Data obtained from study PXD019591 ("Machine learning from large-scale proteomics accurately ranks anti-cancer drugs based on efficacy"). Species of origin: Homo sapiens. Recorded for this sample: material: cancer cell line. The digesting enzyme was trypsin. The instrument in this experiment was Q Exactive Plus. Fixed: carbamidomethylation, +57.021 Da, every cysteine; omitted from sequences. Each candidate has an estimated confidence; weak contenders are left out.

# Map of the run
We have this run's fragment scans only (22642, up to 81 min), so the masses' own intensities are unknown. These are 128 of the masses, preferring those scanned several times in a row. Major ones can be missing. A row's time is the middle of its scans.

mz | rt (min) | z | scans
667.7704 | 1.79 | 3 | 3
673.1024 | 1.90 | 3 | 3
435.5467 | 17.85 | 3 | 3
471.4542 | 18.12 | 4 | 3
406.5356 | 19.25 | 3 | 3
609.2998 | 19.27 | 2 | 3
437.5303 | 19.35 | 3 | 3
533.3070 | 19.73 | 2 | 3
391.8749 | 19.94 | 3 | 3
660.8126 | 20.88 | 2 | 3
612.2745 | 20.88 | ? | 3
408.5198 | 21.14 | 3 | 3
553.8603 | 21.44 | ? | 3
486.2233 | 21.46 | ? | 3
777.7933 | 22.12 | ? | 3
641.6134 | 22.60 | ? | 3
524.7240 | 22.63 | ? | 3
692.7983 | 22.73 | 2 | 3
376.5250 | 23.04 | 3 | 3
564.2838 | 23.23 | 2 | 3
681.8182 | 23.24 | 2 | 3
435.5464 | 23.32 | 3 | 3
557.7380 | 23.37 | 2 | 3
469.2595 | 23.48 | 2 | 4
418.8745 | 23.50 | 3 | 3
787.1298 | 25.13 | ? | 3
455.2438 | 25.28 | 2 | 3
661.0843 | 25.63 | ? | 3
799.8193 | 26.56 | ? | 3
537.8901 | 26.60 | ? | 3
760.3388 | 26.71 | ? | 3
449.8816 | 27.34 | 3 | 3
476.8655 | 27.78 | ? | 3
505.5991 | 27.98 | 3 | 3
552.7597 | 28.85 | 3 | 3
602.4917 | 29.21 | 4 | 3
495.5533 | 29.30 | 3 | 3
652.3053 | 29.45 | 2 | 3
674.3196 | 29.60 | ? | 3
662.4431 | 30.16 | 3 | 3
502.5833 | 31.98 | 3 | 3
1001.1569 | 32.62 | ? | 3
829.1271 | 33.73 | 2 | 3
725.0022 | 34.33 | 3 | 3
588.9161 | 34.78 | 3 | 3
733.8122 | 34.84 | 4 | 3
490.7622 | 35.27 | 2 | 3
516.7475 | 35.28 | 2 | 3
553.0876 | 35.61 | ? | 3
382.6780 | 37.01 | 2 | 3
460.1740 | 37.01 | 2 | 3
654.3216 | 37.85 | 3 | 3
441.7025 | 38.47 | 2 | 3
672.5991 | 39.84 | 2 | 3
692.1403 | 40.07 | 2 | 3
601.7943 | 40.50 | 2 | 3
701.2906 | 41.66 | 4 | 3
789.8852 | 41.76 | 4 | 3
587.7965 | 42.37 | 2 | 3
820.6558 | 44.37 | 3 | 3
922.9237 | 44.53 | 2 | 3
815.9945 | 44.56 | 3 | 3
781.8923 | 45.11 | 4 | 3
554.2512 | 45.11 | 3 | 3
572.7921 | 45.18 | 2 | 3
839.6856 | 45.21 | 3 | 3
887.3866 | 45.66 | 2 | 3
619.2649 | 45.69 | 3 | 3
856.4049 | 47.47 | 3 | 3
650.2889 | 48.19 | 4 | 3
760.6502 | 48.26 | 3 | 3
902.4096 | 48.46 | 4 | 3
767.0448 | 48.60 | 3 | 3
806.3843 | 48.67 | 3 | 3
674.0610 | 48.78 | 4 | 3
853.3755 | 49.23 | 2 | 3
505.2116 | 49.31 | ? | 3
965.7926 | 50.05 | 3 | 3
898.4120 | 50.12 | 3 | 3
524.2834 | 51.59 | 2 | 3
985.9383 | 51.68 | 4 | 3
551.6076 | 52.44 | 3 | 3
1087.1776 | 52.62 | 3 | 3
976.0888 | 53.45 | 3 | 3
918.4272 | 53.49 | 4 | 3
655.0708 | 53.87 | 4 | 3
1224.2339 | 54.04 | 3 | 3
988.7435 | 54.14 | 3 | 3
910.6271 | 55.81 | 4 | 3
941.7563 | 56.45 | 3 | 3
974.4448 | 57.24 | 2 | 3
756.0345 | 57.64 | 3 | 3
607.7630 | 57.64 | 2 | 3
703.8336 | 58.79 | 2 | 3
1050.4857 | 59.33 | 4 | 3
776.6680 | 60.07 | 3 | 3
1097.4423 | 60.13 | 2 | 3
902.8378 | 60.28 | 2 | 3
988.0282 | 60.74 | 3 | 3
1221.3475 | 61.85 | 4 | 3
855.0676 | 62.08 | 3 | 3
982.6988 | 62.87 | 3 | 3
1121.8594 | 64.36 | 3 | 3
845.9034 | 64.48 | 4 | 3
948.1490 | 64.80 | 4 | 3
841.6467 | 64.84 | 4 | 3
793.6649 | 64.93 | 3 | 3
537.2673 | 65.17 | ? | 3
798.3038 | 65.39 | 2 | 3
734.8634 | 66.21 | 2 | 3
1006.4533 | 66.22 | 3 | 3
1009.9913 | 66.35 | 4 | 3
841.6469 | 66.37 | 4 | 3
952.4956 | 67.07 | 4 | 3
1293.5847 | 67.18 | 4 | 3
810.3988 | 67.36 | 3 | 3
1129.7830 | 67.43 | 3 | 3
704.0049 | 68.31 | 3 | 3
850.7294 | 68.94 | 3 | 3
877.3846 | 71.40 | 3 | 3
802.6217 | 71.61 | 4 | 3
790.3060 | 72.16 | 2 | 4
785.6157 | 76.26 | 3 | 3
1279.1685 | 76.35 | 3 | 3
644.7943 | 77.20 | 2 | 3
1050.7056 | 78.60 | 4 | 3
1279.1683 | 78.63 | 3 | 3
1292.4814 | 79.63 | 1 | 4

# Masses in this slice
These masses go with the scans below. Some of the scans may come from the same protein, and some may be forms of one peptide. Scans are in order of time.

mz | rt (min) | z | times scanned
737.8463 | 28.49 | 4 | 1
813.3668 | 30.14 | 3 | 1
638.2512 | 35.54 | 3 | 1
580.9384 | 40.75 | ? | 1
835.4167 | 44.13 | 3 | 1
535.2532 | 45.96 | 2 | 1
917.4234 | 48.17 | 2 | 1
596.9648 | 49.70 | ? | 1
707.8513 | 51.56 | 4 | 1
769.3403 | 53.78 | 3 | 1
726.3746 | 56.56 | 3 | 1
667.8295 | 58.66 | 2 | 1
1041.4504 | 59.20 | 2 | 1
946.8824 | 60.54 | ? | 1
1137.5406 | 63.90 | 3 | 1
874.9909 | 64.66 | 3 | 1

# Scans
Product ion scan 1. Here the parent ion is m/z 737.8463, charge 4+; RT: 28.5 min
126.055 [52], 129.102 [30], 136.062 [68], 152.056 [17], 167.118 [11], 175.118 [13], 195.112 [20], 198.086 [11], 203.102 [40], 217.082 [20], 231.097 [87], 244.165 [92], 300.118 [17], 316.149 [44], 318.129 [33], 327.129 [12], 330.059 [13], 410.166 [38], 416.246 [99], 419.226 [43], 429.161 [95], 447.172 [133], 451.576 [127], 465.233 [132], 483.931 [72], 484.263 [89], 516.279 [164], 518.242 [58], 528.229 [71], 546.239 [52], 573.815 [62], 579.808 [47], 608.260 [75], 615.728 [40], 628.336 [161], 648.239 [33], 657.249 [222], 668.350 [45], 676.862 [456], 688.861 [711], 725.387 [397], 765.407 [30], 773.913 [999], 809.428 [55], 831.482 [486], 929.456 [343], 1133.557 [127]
Marked peaks:
175.118  y1
579.808  y10++
628.336  y11++
419.226  y11+++
676.862  y12++
451.576  y12+++
725.387  y13++
483.931  y13+++
773.913  y14++
516.279  y14+++
809.428  y15++
615.728  b11++
668.350  y12-NH3++
765.407  y14-NH3++
657.249  b12-H2O++
167.118  internal PP-CO
195.112  internal PP
327.129  internal PDN
484.263  y13+++ iso1
Leading candidate: (-17.03)-QRSHSGTS(+79.97)PDNTAPPPPPPRPQPSHSR (very weak); alternatively (-17.03)-QRS(+79.97)HSGTSPDNTAPPPPPPRPQPSHSR (very weak); alternatively (-17.03)-QRSHS(+79.97)GTSPDNTAPPPPPPRPQPSHSR (very weak); alternatively (-17.03)-QRSHSGT(+79.97)SPDNTAPPPPPPRPQPSHSR (very weak)
Source protein: RalBP1-associated Eps domain-containing protein 1 (REPS1, Q96D71)

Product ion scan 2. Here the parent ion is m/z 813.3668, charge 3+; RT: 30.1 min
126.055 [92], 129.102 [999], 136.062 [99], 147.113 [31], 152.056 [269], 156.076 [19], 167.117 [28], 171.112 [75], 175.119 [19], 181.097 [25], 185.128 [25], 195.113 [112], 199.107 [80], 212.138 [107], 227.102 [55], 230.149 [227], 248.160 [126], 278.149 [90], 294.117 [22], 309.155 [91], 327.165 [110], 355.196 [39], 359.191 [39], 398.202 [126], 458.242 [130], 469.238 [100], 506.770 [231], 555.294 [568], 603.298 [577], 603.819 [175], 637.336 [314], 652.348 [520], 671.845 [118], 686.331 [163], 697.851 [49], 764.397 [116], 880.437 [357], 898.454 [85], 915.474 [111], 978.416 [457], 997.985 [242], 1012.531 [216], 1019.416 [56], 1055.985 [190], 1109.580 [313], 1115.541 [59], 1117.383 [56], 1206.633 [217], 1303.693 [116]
Marked peaks:
156.076  y1
915.474  y8
458.242  y8++
1012.531  y9
506.770  y9++
1109.580  y10
555.294  y10++
1206.633  y11
603.819  y11++
1303.693  y12
652.348  y12++
898.454  y8-NH3
294.117  b3-H3PO4
1117.383  b11-H2O
Leading candidate: S(+79.97)HSGTSPDNTAPPPPPPRPQPSH (moderate)
Source protein: RalBP1-associated Eps domain-containing protein 1 (REPS1, Q96D71), if the peptide is right

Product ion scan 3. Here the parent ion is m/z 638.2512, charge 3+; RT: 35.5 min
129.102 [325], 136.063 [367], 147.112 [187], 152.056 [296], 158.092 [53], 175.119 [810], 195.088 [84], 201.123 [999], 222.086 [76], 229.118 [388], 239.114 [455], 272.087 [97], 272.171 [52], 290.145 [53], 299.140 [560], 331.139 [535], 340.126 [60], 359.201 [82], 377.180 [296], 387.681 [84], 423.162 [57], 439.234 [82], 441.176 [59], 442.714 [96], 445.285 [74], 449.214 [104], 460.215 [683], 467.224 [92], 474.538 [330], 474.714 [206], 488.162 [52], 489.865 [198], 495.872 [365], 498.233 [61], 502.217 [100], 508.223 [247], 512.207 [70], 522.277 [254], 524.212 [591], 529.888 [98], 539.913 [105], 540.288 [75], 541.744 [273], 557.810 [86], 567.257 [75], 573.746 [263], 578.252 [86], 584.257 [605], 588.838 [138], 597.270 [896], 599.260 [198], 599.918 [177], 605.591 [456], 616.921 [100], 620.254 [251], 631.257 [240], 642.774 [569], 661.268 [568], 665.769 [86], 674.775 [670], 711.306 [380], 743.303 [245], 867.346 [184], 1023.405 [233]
Marked peaks:
175.119  y1
290.145  y2
377.180  y3
524.212  y4
661.268  y5
331.139  y5++
387.681  y6++
474.714  y8++
229.118  b2
467.224  b4
158.092  y1-NH3
460.215  y4-CH4SO
597.270  y5-CH4SO
299.140  y5-CH4SO++
442.714  y8-CH4SO++
573.746  y10-H3PO4++
631.257  y11-H3PO4++
674.775  y12-H3PO4++
743.303  y13-H3PO4++
449.214  b4-H2O
867.346  b8-H3PO4
201.123  a2
605.591  precursor-H3PO4+++
616.921  precursor-CH4SO+++
239.114  internal TH
340.126  internal HSD
Leading candidate: DLTHSDS(+79.97)ESSLHM(+15.99)SDR (strong); alternatively DLTHSDSES(+79.97)SLHM(+15.99)SDR (very weak)
Source protein: Stromal interaction molecule 1 (STIM1, Q13586)

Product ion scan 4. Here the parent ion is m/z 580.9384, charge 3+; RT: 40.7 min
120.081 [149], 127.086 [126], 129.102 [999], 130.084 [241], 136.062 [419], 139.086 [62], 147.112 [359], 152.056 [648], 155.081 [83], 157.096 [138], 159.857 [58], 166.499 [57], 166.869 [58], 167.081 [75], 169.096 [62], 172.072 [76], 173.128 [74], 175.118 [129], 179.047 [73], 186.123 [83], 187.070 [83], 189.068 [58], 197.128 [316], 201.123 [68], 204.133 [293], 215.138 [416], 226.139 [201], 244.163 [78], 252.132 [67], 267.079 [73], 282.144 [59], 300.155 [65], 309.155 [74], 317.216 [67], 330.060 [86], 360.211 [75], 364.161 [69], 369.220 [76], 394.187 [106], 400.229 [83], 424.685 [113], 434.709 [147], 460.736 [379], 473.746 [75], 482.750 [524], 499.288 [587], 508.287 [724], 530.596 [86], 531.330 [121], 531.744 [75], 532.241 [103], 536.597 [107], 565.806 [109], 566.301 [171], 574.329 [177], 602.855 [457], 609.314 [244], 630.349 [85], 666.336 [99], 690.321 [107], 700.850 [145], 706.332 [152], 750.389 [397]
Marked peaks:
147.112  y1
204.133  y2
317.216  y3
508.287  y10++
565.806  y11++
609.314  y12++
666.336  y13++
129.102  y1-H2O
130.084  y1-NH3
186.123  y2-H2O
700.850  y14-H3PO4++
215.138  a2
Leading candidate: EIS(+79.97)NSDGTRPVGMLGK (very strong)
Source protein: Pre-mRNA-splicing factor RBM22 (RBM22, Q9NW64)

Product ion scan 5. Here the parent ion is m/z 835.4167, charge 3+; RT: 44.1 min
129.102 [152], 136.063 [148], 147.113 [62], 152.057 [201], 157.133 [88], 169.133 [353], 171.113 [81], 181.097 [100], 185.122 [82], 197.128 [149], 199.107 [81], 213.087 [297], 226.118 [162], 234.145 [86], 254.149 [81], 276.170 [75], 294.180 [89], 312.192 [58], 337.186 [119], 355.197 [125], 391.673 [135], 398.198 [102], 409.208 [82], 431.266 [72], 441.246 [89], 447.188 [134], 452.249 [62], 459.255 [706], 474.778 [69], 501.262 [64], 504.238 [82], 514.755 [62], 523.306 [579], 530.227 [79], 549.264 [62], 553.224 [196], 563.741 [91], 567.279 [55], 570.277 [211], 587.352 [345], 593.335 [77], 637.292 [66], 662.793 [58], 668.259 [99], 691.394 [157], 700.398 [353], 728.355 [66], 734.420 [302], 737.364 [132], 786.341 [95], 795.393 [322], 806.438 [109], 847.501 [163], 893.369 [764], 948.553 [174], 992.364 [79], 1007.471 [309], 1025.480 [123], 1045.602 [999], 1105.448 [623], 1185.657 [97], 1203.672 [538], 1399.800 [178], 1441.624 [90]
Marked peaks:
147.113  y1
234.145  y2
459.255  y4
587.352  y5
294.180  y5++
734.420  y6
847.501  y7
948.553  y8
474.778  y8++
1045.602  y9
523.306  y9++
1203.672  y11
1399.800  y13
700.398  y13++
806.438  y15++
501.262  b4
668.259  b5
893.369  b7
447.188  b7++
1105.448  b9
553.224  b9++
129.102  y1-H2O
441.246  y4-H2O
1185.657  y11-H2O
593.335  y11-H2O++
691.394  y13-H2O++
570.277  b5-H3PO4
795.393  b7-H3PO4
398.198  b7-H3PO4++
1007.471  b9-H3PO4
504.238  b9-H3PO4++
1441.624  b13-H2O
157.133  a2
169.133  internal PV-CO
171.113  internal TP-CO
181.097  internal TP-H2O
197.128  internal PV
199.107  internal TP
213.087  internal PD
226.118  internal PQ
254.149  internal PVG
276.170  internal FK
312.192  internal PTI
355.197  internal PVGT
409.208  internal PDPV
452.249  internal PVGTP
567.279  internal PDPVGT
Leading candidate: IACRS(+79.97)PQPDPVGTPTIFKPQSK (very strong)
Source protein: Proliferation marker protein Ki-67 (MKI67, P46013)

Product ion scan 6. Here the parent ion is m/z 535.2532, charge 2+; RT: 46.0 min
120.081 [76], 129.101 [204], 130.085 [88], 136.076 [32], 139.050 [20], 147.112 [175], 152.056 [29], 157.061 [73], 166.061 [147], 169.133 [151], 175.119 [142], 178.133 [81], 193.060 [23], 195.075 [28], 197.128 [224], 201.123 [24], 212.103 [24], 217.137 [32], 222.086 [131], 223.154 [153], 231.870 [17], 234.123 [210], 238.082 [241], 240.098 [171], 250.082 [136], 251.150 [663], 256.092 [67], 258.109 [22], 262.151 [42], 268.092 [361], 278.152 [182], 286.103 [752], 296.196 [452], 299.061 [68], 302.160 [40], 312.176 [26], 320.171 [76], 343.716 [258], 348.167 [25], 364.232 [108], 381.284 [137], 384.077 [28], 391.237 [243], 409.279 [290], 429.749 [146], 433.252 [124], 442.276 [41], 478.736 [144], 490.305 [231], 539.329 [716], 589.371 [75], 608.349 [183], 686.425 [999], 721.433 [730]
Marked peaks:
147.112  y1
278.152  y2
391.237  y3
490.305  y4
589.371  y5
686.425  y6
343.716  y6++
384.077  b3
129.101  y1-H2O
130.085  y1-NH3
157.061  b2-H3PO4
286.103  b3-H3PO4
296.196  internal PVV
409.279  internal PVVI
Leading candidate: SS(+79.97)EPVVIMK (weak); alternatively S(+79.97)SEPVVIMK (very weak)
Source protein: Proliferation marker protein Ki-67 (MKI67, P46013)

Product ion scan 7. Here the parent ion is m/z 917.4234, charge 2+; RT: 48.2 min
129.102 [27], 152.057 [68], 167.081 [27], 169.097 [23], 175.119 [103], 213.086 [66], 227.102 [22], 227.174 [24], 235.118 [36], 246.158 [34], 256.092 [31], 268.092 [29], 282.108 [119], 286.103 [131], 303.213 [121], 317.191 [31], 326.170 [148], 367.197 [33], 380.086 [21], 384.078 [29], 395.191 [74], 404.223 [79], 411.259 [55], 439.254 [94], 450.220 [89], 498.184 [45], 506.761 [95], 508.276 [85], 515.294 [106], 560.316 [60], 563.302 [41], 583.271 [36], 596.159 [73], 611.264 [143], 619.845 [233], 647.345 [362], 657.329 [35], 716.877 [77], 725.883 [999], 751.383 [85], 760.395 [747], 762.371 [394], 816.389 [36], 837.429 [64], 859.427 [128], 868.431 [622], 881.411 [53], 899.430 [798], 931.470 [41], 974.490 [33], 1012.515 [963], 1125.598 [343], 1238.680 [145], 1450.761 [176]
Marked peaks:
175.119  y1
246.158  y2
317.191  y3
404.223  y4
560.316  y6
647.345  y7
762.371  y8
899.430  y9
450.220  y9++
1012.515  y10
506.761  y10++
1125.598  y11
563.302  y11++
1238.680  y12
619.845  y12++
1450.761  y14
725.883  y14++
384.078  b3
596.159  b5
716.877  y14-H2O++
760.395  y15-H3PO4++
286.103  b3-H3PO4
498.184  b5-H3PO4
611.264  b6-H3PO4
837.429  b8-H3PO4
974.490  b9-H3PO4
868.431  precursor-H3PO4++
213.086  internal PD
227.174  internal LI
326.170  internal PDL
380.086  internal S(+79.97)PD
439.254  internal PDLI
Leading candidate: SES(+79.97)PDLILHDSGVSAAR (very strong)
Source protein: Transcription factor Sp9 (SP9, P0CG40)

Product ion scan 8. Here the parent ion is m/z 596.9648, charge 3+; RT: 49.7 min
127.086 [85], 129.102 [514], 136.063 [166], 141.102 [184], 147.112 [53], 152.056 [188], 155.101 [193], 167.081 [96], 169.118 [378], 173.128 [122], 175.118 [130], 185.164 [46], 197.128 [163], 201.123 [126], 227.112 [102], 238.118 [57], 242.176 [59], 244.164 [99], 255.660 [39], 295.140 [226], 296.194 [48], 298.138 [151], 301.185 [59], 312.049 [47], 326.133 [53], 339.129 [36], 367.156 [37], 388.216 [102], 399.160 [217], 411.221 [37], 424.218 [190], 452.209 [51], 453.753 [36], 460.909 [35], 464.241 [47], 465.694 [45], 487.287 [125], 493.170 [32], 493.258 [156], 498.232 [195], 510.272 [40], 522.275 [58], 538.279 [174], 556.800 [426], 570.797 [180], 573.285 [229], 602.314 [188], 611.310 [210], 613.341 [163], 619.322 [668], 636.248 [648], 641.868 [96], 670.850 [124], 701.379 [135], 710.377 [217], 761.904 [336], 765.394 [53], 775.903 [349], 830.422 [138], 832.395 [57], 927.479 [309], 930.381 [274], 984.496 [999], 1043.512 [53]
Marked peaks:
147.112  y1
244.164  y2
301.185  y3
388.216  y4
487.287  y5
602.314  y6
701.379  y7
830.422  y8
927.479  y9
464.241  y9++
984.496  y10
556.800  y11++
613.341  y12++
670.850  y13++
573.285  y16+++
129.102  y1-H2O
761.904  y15-H3PO4++
238.118  b3-H3PO4
141.102  a2
493.170  internal PS(+79.97)LD
Leading candidate: APS(+79.97)LDIKGPEVDVSGPK (very strong)
Source protein: Neuroblast differentiation-associated protein AHNAK (AHNAK, Q09666)

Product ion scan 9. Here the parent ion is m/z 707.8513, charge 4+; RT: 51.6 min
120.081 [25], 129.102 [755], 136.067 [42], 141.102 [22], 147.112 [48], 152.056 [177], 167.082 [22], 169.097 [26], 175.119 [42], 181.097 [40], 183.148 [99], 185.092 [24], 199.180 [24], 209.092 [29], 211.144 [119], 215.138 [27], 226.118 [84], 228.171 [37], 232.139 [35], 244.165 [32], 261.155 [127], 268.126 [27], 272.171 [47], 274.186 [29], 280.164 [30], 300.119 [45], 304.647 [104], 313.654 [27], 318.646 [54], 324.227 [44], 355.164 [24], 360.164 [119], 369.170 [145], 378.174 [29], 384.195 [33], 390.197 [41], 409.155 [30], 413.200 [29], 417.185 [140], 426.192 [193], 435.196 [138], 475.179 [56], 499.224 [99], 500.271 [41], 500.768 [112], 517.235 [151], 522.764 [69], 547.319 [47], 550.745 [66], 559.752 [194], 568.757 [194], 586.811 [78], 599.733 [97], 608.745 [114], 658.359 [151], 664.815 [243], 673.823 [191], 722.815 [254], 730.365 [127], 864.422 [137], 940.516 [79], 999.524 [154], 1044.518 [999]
Marked peaks:
147.112  y1
261.155  y2
390.197  y3
1044.518  y9
522.764  y9++
586.811  y10++
940.516  y17++
475.179  b8++
722.815  b13++
129.102  y1-H2O
384.195  b4-H3PO4
499.224  b5-H3PO4
318.646  b6-H3PO4++
369.170  b7-H3PO4++
409.155  b7-H2O++
426.192  b8-H3PO4++
568.757  b11-H3PO4++
608.745  b11-H2O++
673.823  b13-H3PO4++
730.365  b14-H3PO4++
167.082  internal SP-H2O
183.148  internal PL-CO
185.092  internal SP
211.144  internal PL
228.171  internal VK
300.119  internal PSD
324.227  internal PLL
413.200  internal PSDL
Leading candidate: RTGS(+79.97)DHTNPTSPLLVKPSDLLEENK (weak); alternatively RT(+79.97)GSDHTNPTSPLLVKPSDLLEENK (very weak); alternatively RTGSDHT(+79.97)NPTSPLLVKPSDLLEENK (very weak); alternatively RTGSDHTNPTS(+79.97)PLLVKPSDLLEENK (very weak)
Source protein: RalBP1-associated Eps domain-containing protein 1 (REPS1, Q96D71)

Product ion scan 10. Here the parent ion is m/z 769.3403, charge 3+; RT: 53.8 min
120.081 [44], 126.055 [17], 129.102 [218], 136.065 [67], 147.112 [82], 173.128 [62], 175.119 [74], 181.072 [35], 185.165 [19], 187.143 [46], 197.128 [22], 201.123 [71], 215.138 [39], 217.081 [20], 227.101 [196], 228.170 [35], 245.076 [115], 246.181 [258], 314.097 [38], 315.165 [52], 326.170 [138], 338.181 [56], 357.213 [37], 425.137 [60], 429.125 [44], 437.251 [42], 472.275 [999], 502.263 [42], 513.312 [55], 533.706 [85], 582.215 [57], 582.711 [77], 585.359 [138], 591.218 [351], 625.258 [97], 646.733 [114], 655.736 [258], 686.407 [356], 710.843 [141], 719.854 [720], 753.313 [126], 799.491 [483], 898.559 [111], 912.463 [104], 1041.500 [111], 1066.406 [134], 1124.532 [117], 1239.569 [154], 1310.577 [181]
Marked peaks:
147.112  y1
246.181  y2
472.275  y4
585.359  y5
686.407  y6
799.491  y7
898.559  y8
201.123  b2
338.181  b3
625.258  b6
753.313  b7
129.102  y1-H2O
228.170  y2-H2O
357.213  y3-H2O
1066.406  b10-H3PO4
533.706  b10-H3PO4++
591.218  b11-H3PO4++
655.736  b12-H3PO4++
173.128  a2
187.143  internal LT-CO
197.128  internal LT-H2O
215.138  internal LT
217.081  internal ED-CO
227.101  internal PE
245.076  internal ED
326.170  internal PEV
Leading candidate: SLHGDDQDS(+79.97)EDEVLTIPEVK (very strong)
Source protein: Cation-independent mannose-6-phosphate receptor (IGF2R, P11717)

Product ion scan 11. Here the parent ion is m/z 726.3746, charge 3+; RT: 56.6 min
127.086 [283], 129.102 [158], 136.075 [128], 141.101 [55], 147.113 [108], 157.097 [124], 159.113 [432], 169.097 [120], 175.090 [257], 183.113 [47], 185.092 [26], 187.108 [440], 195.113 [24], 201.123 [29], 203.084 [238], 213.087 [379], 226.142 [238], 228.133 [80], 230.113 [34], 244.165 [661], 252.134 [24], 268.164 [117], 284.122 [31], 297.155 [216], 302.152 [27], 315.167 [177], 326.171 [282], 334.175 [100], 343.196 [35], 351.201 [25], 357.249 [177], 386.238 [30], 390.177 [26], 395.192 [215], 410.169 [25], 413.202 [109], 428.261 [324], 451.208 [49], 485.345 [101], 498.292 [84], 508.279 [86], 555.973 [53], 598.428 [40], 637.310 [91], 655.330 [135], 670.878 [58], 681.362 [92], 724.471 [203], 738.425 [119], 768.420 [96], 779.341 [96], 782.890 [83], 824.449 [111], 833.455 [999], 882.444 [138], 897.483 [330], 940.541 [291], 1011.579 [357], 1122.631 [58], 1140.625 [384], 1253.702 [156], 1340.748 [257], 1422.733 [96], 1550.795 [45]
Marked peaks:
147.113  y1
244.165  y2
357.249  y3
485.345  y4
598.428  y5
882.444  y16++
187.108  b2
343.196  b4
129.102  y1-H2O
724.471  y7-H3PO4
940.541  y9-H3PO4
1011.579  y10-H3PO4
1140.625  y11-H3PO4
1253.702  y12-H3PO4
1340.748  y13-H3PO4
670.878  y13-H3PO4++
833.455  y16-H3PO4++
897.483  y18-H3PO4++
169.097  b2-H2O
268.164  b3-H2O
159.113  a2
157.097  internal VG
183.113  internal LS-H2O
185.092  internal PD-CO
201.123  internal LS
213.087  internal PD
228.133  internal VGA
284.122  internal APD
315.167  internal SVGA
326.171  internal PDL
413.202  internal PDLS
655.330  internal PDLSLE
Leading candidate: VSVGAPDLSLEASEGS(+79.97)IKLPK (strong); alternatively VSVGAPDLSLEAS(+79.97)EGSIKLPK (very weak)
Source protein: Neuroblast differentiation-associated protein AHNAK (AHNAK, Q09666)

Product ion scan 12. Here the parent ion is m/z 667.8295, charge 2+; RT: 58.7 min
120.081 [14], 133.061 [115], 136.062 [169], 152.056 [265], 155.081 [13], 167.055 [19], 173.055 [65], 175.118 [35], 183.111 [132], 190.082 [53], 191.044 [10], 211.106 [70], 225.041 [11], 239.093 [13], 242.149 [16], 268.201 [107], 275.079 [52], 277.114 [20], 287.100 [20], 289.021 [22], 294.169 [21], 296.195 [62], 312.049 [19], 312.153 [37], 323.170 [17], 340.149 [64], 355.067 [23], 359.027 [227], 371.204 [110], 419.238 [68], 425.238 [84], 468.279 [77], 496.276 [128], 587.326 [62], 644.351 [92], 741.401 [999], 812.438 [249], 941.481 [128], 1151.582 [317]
Marked peaks:
175.118  y1
419.238  y3
587.326  y5
644.351  y6
741.401  y7
371.204  y7++
812.438  y8
941.481  y9
183.111  b2-H3PO4
296.195  b3-H3PO4
425.238  b4-H3PO4
496.276  b5-H3PO4
155.081  internal PG
323.170  internal APGP
120.081  immonium F
Leading candidate: LS(+79.97)LEAPGPAPFR (very strong)
Source protein: Protein phosphatase 1 regulatory subunit 3G (PPP1R3G, B7ZBB8)

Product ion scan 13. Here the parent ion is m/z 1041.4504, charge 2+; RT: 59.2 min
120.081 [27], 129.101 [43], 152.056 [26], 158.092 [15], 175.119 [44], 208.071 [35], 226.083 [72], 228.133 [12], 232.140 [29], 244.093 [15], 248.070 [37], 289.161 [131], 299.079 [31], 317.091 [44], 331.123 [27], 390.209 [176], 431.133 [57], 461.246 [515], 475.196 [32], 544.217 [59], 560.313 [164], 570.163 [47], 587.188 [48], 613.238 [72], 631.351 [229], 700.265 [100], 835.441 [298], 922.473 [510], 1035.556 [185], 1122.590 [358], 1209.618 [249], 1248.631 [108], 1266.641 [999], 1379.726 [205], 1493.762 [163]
Marked peaks:
175.119  y1
232.140  y2
289.161  y3
390.209  y4
461.246  y5
560.313  y6
631.351  y7
835.441  y9
922.473  y10
1035.556  y11
1122.590  y12
1209.618  y13
1266.641  y14
1379.726  y15
1493.762  y16
158.092  y1-NH3
1248.631  y14-H2O
244.093  b3-H3PO4
331.123  b4-H3PO4
228.133  internal NL
248.070  internal SC
475.196  internal SCNL
120.081  immonium F
Leading candidate: SSS(+79.97)SCNLGSSLSGFAVATGGR (weak); alternatively SS(+79.97)SSCNLGSSLSGFAVATGGR (very weak); alternatively SSSS(+79.97)CNLGSSLSGFAVATGGR (very weak); alternatively S(+79.97)SSSCNLGSSLSGFAVATGGR (very weak)
Source protein: Transcription factor Sp9 (SP9, P0CG40)

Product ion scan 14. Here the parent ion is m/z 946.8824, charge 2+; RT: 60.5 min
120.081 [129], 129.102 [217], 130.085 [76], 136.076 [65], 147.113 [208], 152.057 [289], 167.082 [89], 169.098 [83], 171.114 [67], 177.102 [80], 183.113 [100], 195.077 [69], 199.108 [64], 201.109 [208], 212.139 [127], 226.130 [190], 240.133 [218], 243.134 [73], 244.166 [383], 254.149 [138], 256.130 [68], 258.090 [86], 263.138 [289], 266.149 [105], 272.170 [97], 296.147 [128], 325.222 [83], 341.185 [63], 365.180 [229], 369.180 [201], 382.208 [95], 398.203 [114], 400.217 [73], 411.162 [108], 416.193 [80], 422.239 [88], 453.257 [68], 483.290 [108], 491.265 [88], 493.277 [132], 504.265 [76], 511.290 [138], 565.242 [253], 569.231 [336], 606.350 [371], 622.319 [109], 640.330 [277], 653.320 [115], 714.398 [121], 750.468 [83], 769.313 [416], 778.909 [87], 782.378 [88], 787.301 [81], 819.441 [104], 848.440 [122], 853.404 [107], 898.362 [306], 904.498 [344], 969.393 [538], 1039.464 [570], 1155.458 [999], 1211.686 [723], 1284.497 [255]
Marked peaks:
147.113  y1
244.166  y2
411.162  y3
569.231  y5
769.313  y7
898.362  y8
969.393  y9
1155.458  y11
1284.497  y12
129.102  y1-H2O
130.085  y1-NH3
400.217  y4-H3PO4
254.149  b3-H2O
398.203  b5-H3PO4
511.290  b6-H3PO4
640.330  b7-H3PO4
Leading candidate: ASLGS(+79.97)LEGEAEAEASS(+79.97)PK (moderate); alternatively AS(+79.97)LGSLEGEAEAEASS(+79.97)PK (very weak)
Source protein: Neuroblast differentiation-associated protein AHNAK (AHNAK, Q09666)

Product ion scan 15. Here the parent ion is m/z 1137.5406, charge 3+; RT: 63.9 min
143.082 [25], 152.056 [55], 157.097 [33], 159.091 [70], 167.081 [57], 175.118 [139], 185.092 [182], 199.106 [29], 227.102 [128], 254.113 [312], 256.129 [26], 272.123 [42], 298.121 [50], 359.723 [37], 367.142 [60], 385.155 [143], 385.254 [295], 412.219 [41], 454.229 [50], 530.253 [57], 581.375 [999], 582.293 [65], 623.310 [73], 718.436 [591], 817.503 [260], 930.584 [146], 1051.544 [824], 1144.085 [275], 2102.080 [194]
Marked peaks:
175.118  y1
385.254  y3
581.375  y5
718.436  y6
359.723  y6++
817.503  y7
930.584  y8
2102.080  y19
1051.544  y19++
185.092  b2
272.123  b3
167.081  b2-H2O
254.113  b3-H2O
385.155  b4-H2O
157.097  a2
199.106  internal PE-CO
227.102  internal PE
454.229  internal PELN
159.091  immonium W
Leading candidate: SPSMPS(+79.97)LNQTWPELNQSSEDTAIVHPVPIR (weak); alternatively SPSMPSLNQT(+79.97)WPELNQSSEDTAIVHPVPIR (very weak); alternatively SPS(+79.97)MPSLNQTWPELNQSSEDTAIVHPVPIR (very weak); alternatively S(+79.97)PSMPSLNQTWPELNQSSEDTAIVHPVPIR (very weak)
Source protein: a variant or close relative of RalBP1-associated Eps domain-containing protein 1 (REPS1, Q96D71)

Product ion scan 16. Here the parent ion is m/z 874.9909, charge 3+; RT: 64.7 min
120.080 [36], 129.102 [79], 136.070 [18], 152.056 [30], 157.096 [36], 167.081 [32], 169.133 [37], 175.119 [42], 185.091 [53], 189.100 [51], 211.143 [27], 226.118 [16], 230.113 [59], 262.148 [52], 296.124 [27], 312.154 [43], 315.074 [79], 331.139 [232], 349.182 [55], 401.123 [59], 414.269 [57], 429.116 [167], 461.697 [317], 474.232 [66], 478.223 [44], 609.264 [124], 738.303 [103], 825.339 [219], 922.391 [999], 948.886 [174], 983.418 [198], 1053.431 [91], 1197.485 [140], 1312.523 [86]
Marked peaks:
175.119  y1
262.148  y2
349.182  y3
478.223  y4
609.264  y5
738.303  y6
825.339  y7
922.391  y8
461.697  y8++
1053.431  y9
1197.485  y11
315.074  b2
429.116  b3
983.418  y18-H3PO4++
331.139  b3-H3PO4
401.123  a3
157.096  internal PS-CO
167.081  internal PS-H2O
185.091  internal PS
120.080  immonium F
Leading candidate: S(+79.97)FNMPS(+79.97)LDKMDGSMPSEMESSR (very strong)
Source protein: Melanoma inhibitory activity protein 2 (MIA2, Q96PC5) (or a close relative)

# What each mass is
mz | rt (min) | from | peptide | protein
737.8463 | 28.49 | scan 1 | (-17.03)-QRSHSGTS(+79.97)PDNTAPPPPPPRPQPSHSR (site uncertain) | REPS1
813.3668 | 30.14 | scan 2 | S(+79.97)HSGTSPDNTAPPPPPPRPQPSH (uncertain) | REPS1, if the peptide is right
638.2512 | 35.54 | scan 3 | DLTHSDS(+79.97)ESSLHM(+15.99)SDR (site uncertain) | STIM1
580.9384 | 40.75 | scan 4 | EIS(+79.97)NSDGTRPVGMLGK | RBM22
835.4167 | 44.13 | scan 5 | IACRS(+79.97)PQPDPVGTPTIFKPQSK | MKI67
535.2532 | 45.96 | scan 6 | SS(+79.97)EPVVIMK (site uncertain) | MKI67
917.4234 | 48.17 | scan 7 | SES(+79.97)PDLILHDSGVSAAR | SP9
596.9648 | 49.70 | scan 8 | APS(+79.97)LDIKGPEVDVSGPK | AHNAK
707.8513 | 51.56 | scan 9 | RTGS(+79.97)DHTNPTSPLLVKPSDLLEENK (site uncertain) | REPS1
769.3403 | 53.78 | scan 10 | SLHGDDQDS(+79.97)EDEVLTIPEVK | IGF2R
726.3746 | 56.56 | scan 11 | VSVGAPDLSLEASEGS(+79.97)IKLPK (site uncertain) | AHNAK
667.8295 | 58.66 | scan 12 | LS(+79.97)LEAPGPAPFR | PPP1R3G
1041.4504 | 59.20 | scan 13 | SSS(+79.97)SCNLGSSLSGFAVATGGR (site uncertain) | SP9
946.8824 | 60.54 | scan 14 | ASLGS(+79.97)LEGEAEAEASS(+79.97)PK (site uncertain) | AHNAK
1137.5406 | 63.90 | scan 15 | SPSMPS(+79.97)LNQTWPELNQSSEDTAIVHPVPIR (site uncertain) | a variant or close relative of REPS1
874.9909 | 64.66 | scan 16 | S(+79.97)FNMPS(+79.97)LDKMDGSMPSEMESSR | MIA2 (or a close relative)

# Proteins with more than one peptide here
- Scans 1, 9 and 15: 3 peptides of RalBP1-associated Eps domain-containing protein 1 (REPS1, Q96D71) or of its close relatives. Scan 2 may belong here too.
- Scans 5 and 6: 2 peptides of Proliferation marker protein Ki-67 (MKI67, P46013). These scans cover residues 2219-2240 and 3041-3049 of its 3256 residues.
- Scans 7 and 13: 2 peptides of Transcription factor Sp9 (SP9, P0CG40). These scans cover residues 53-73 and 438-454 of its 484 residues.
- Scans 8, 11 and 14: 3 peptides of Neuroblast differentiation-associated protein AHNAK (AHNAK, Q09666). These scans cover residues 3324-3340, 5385-5405 and 5748-5765 of its 5890 residues.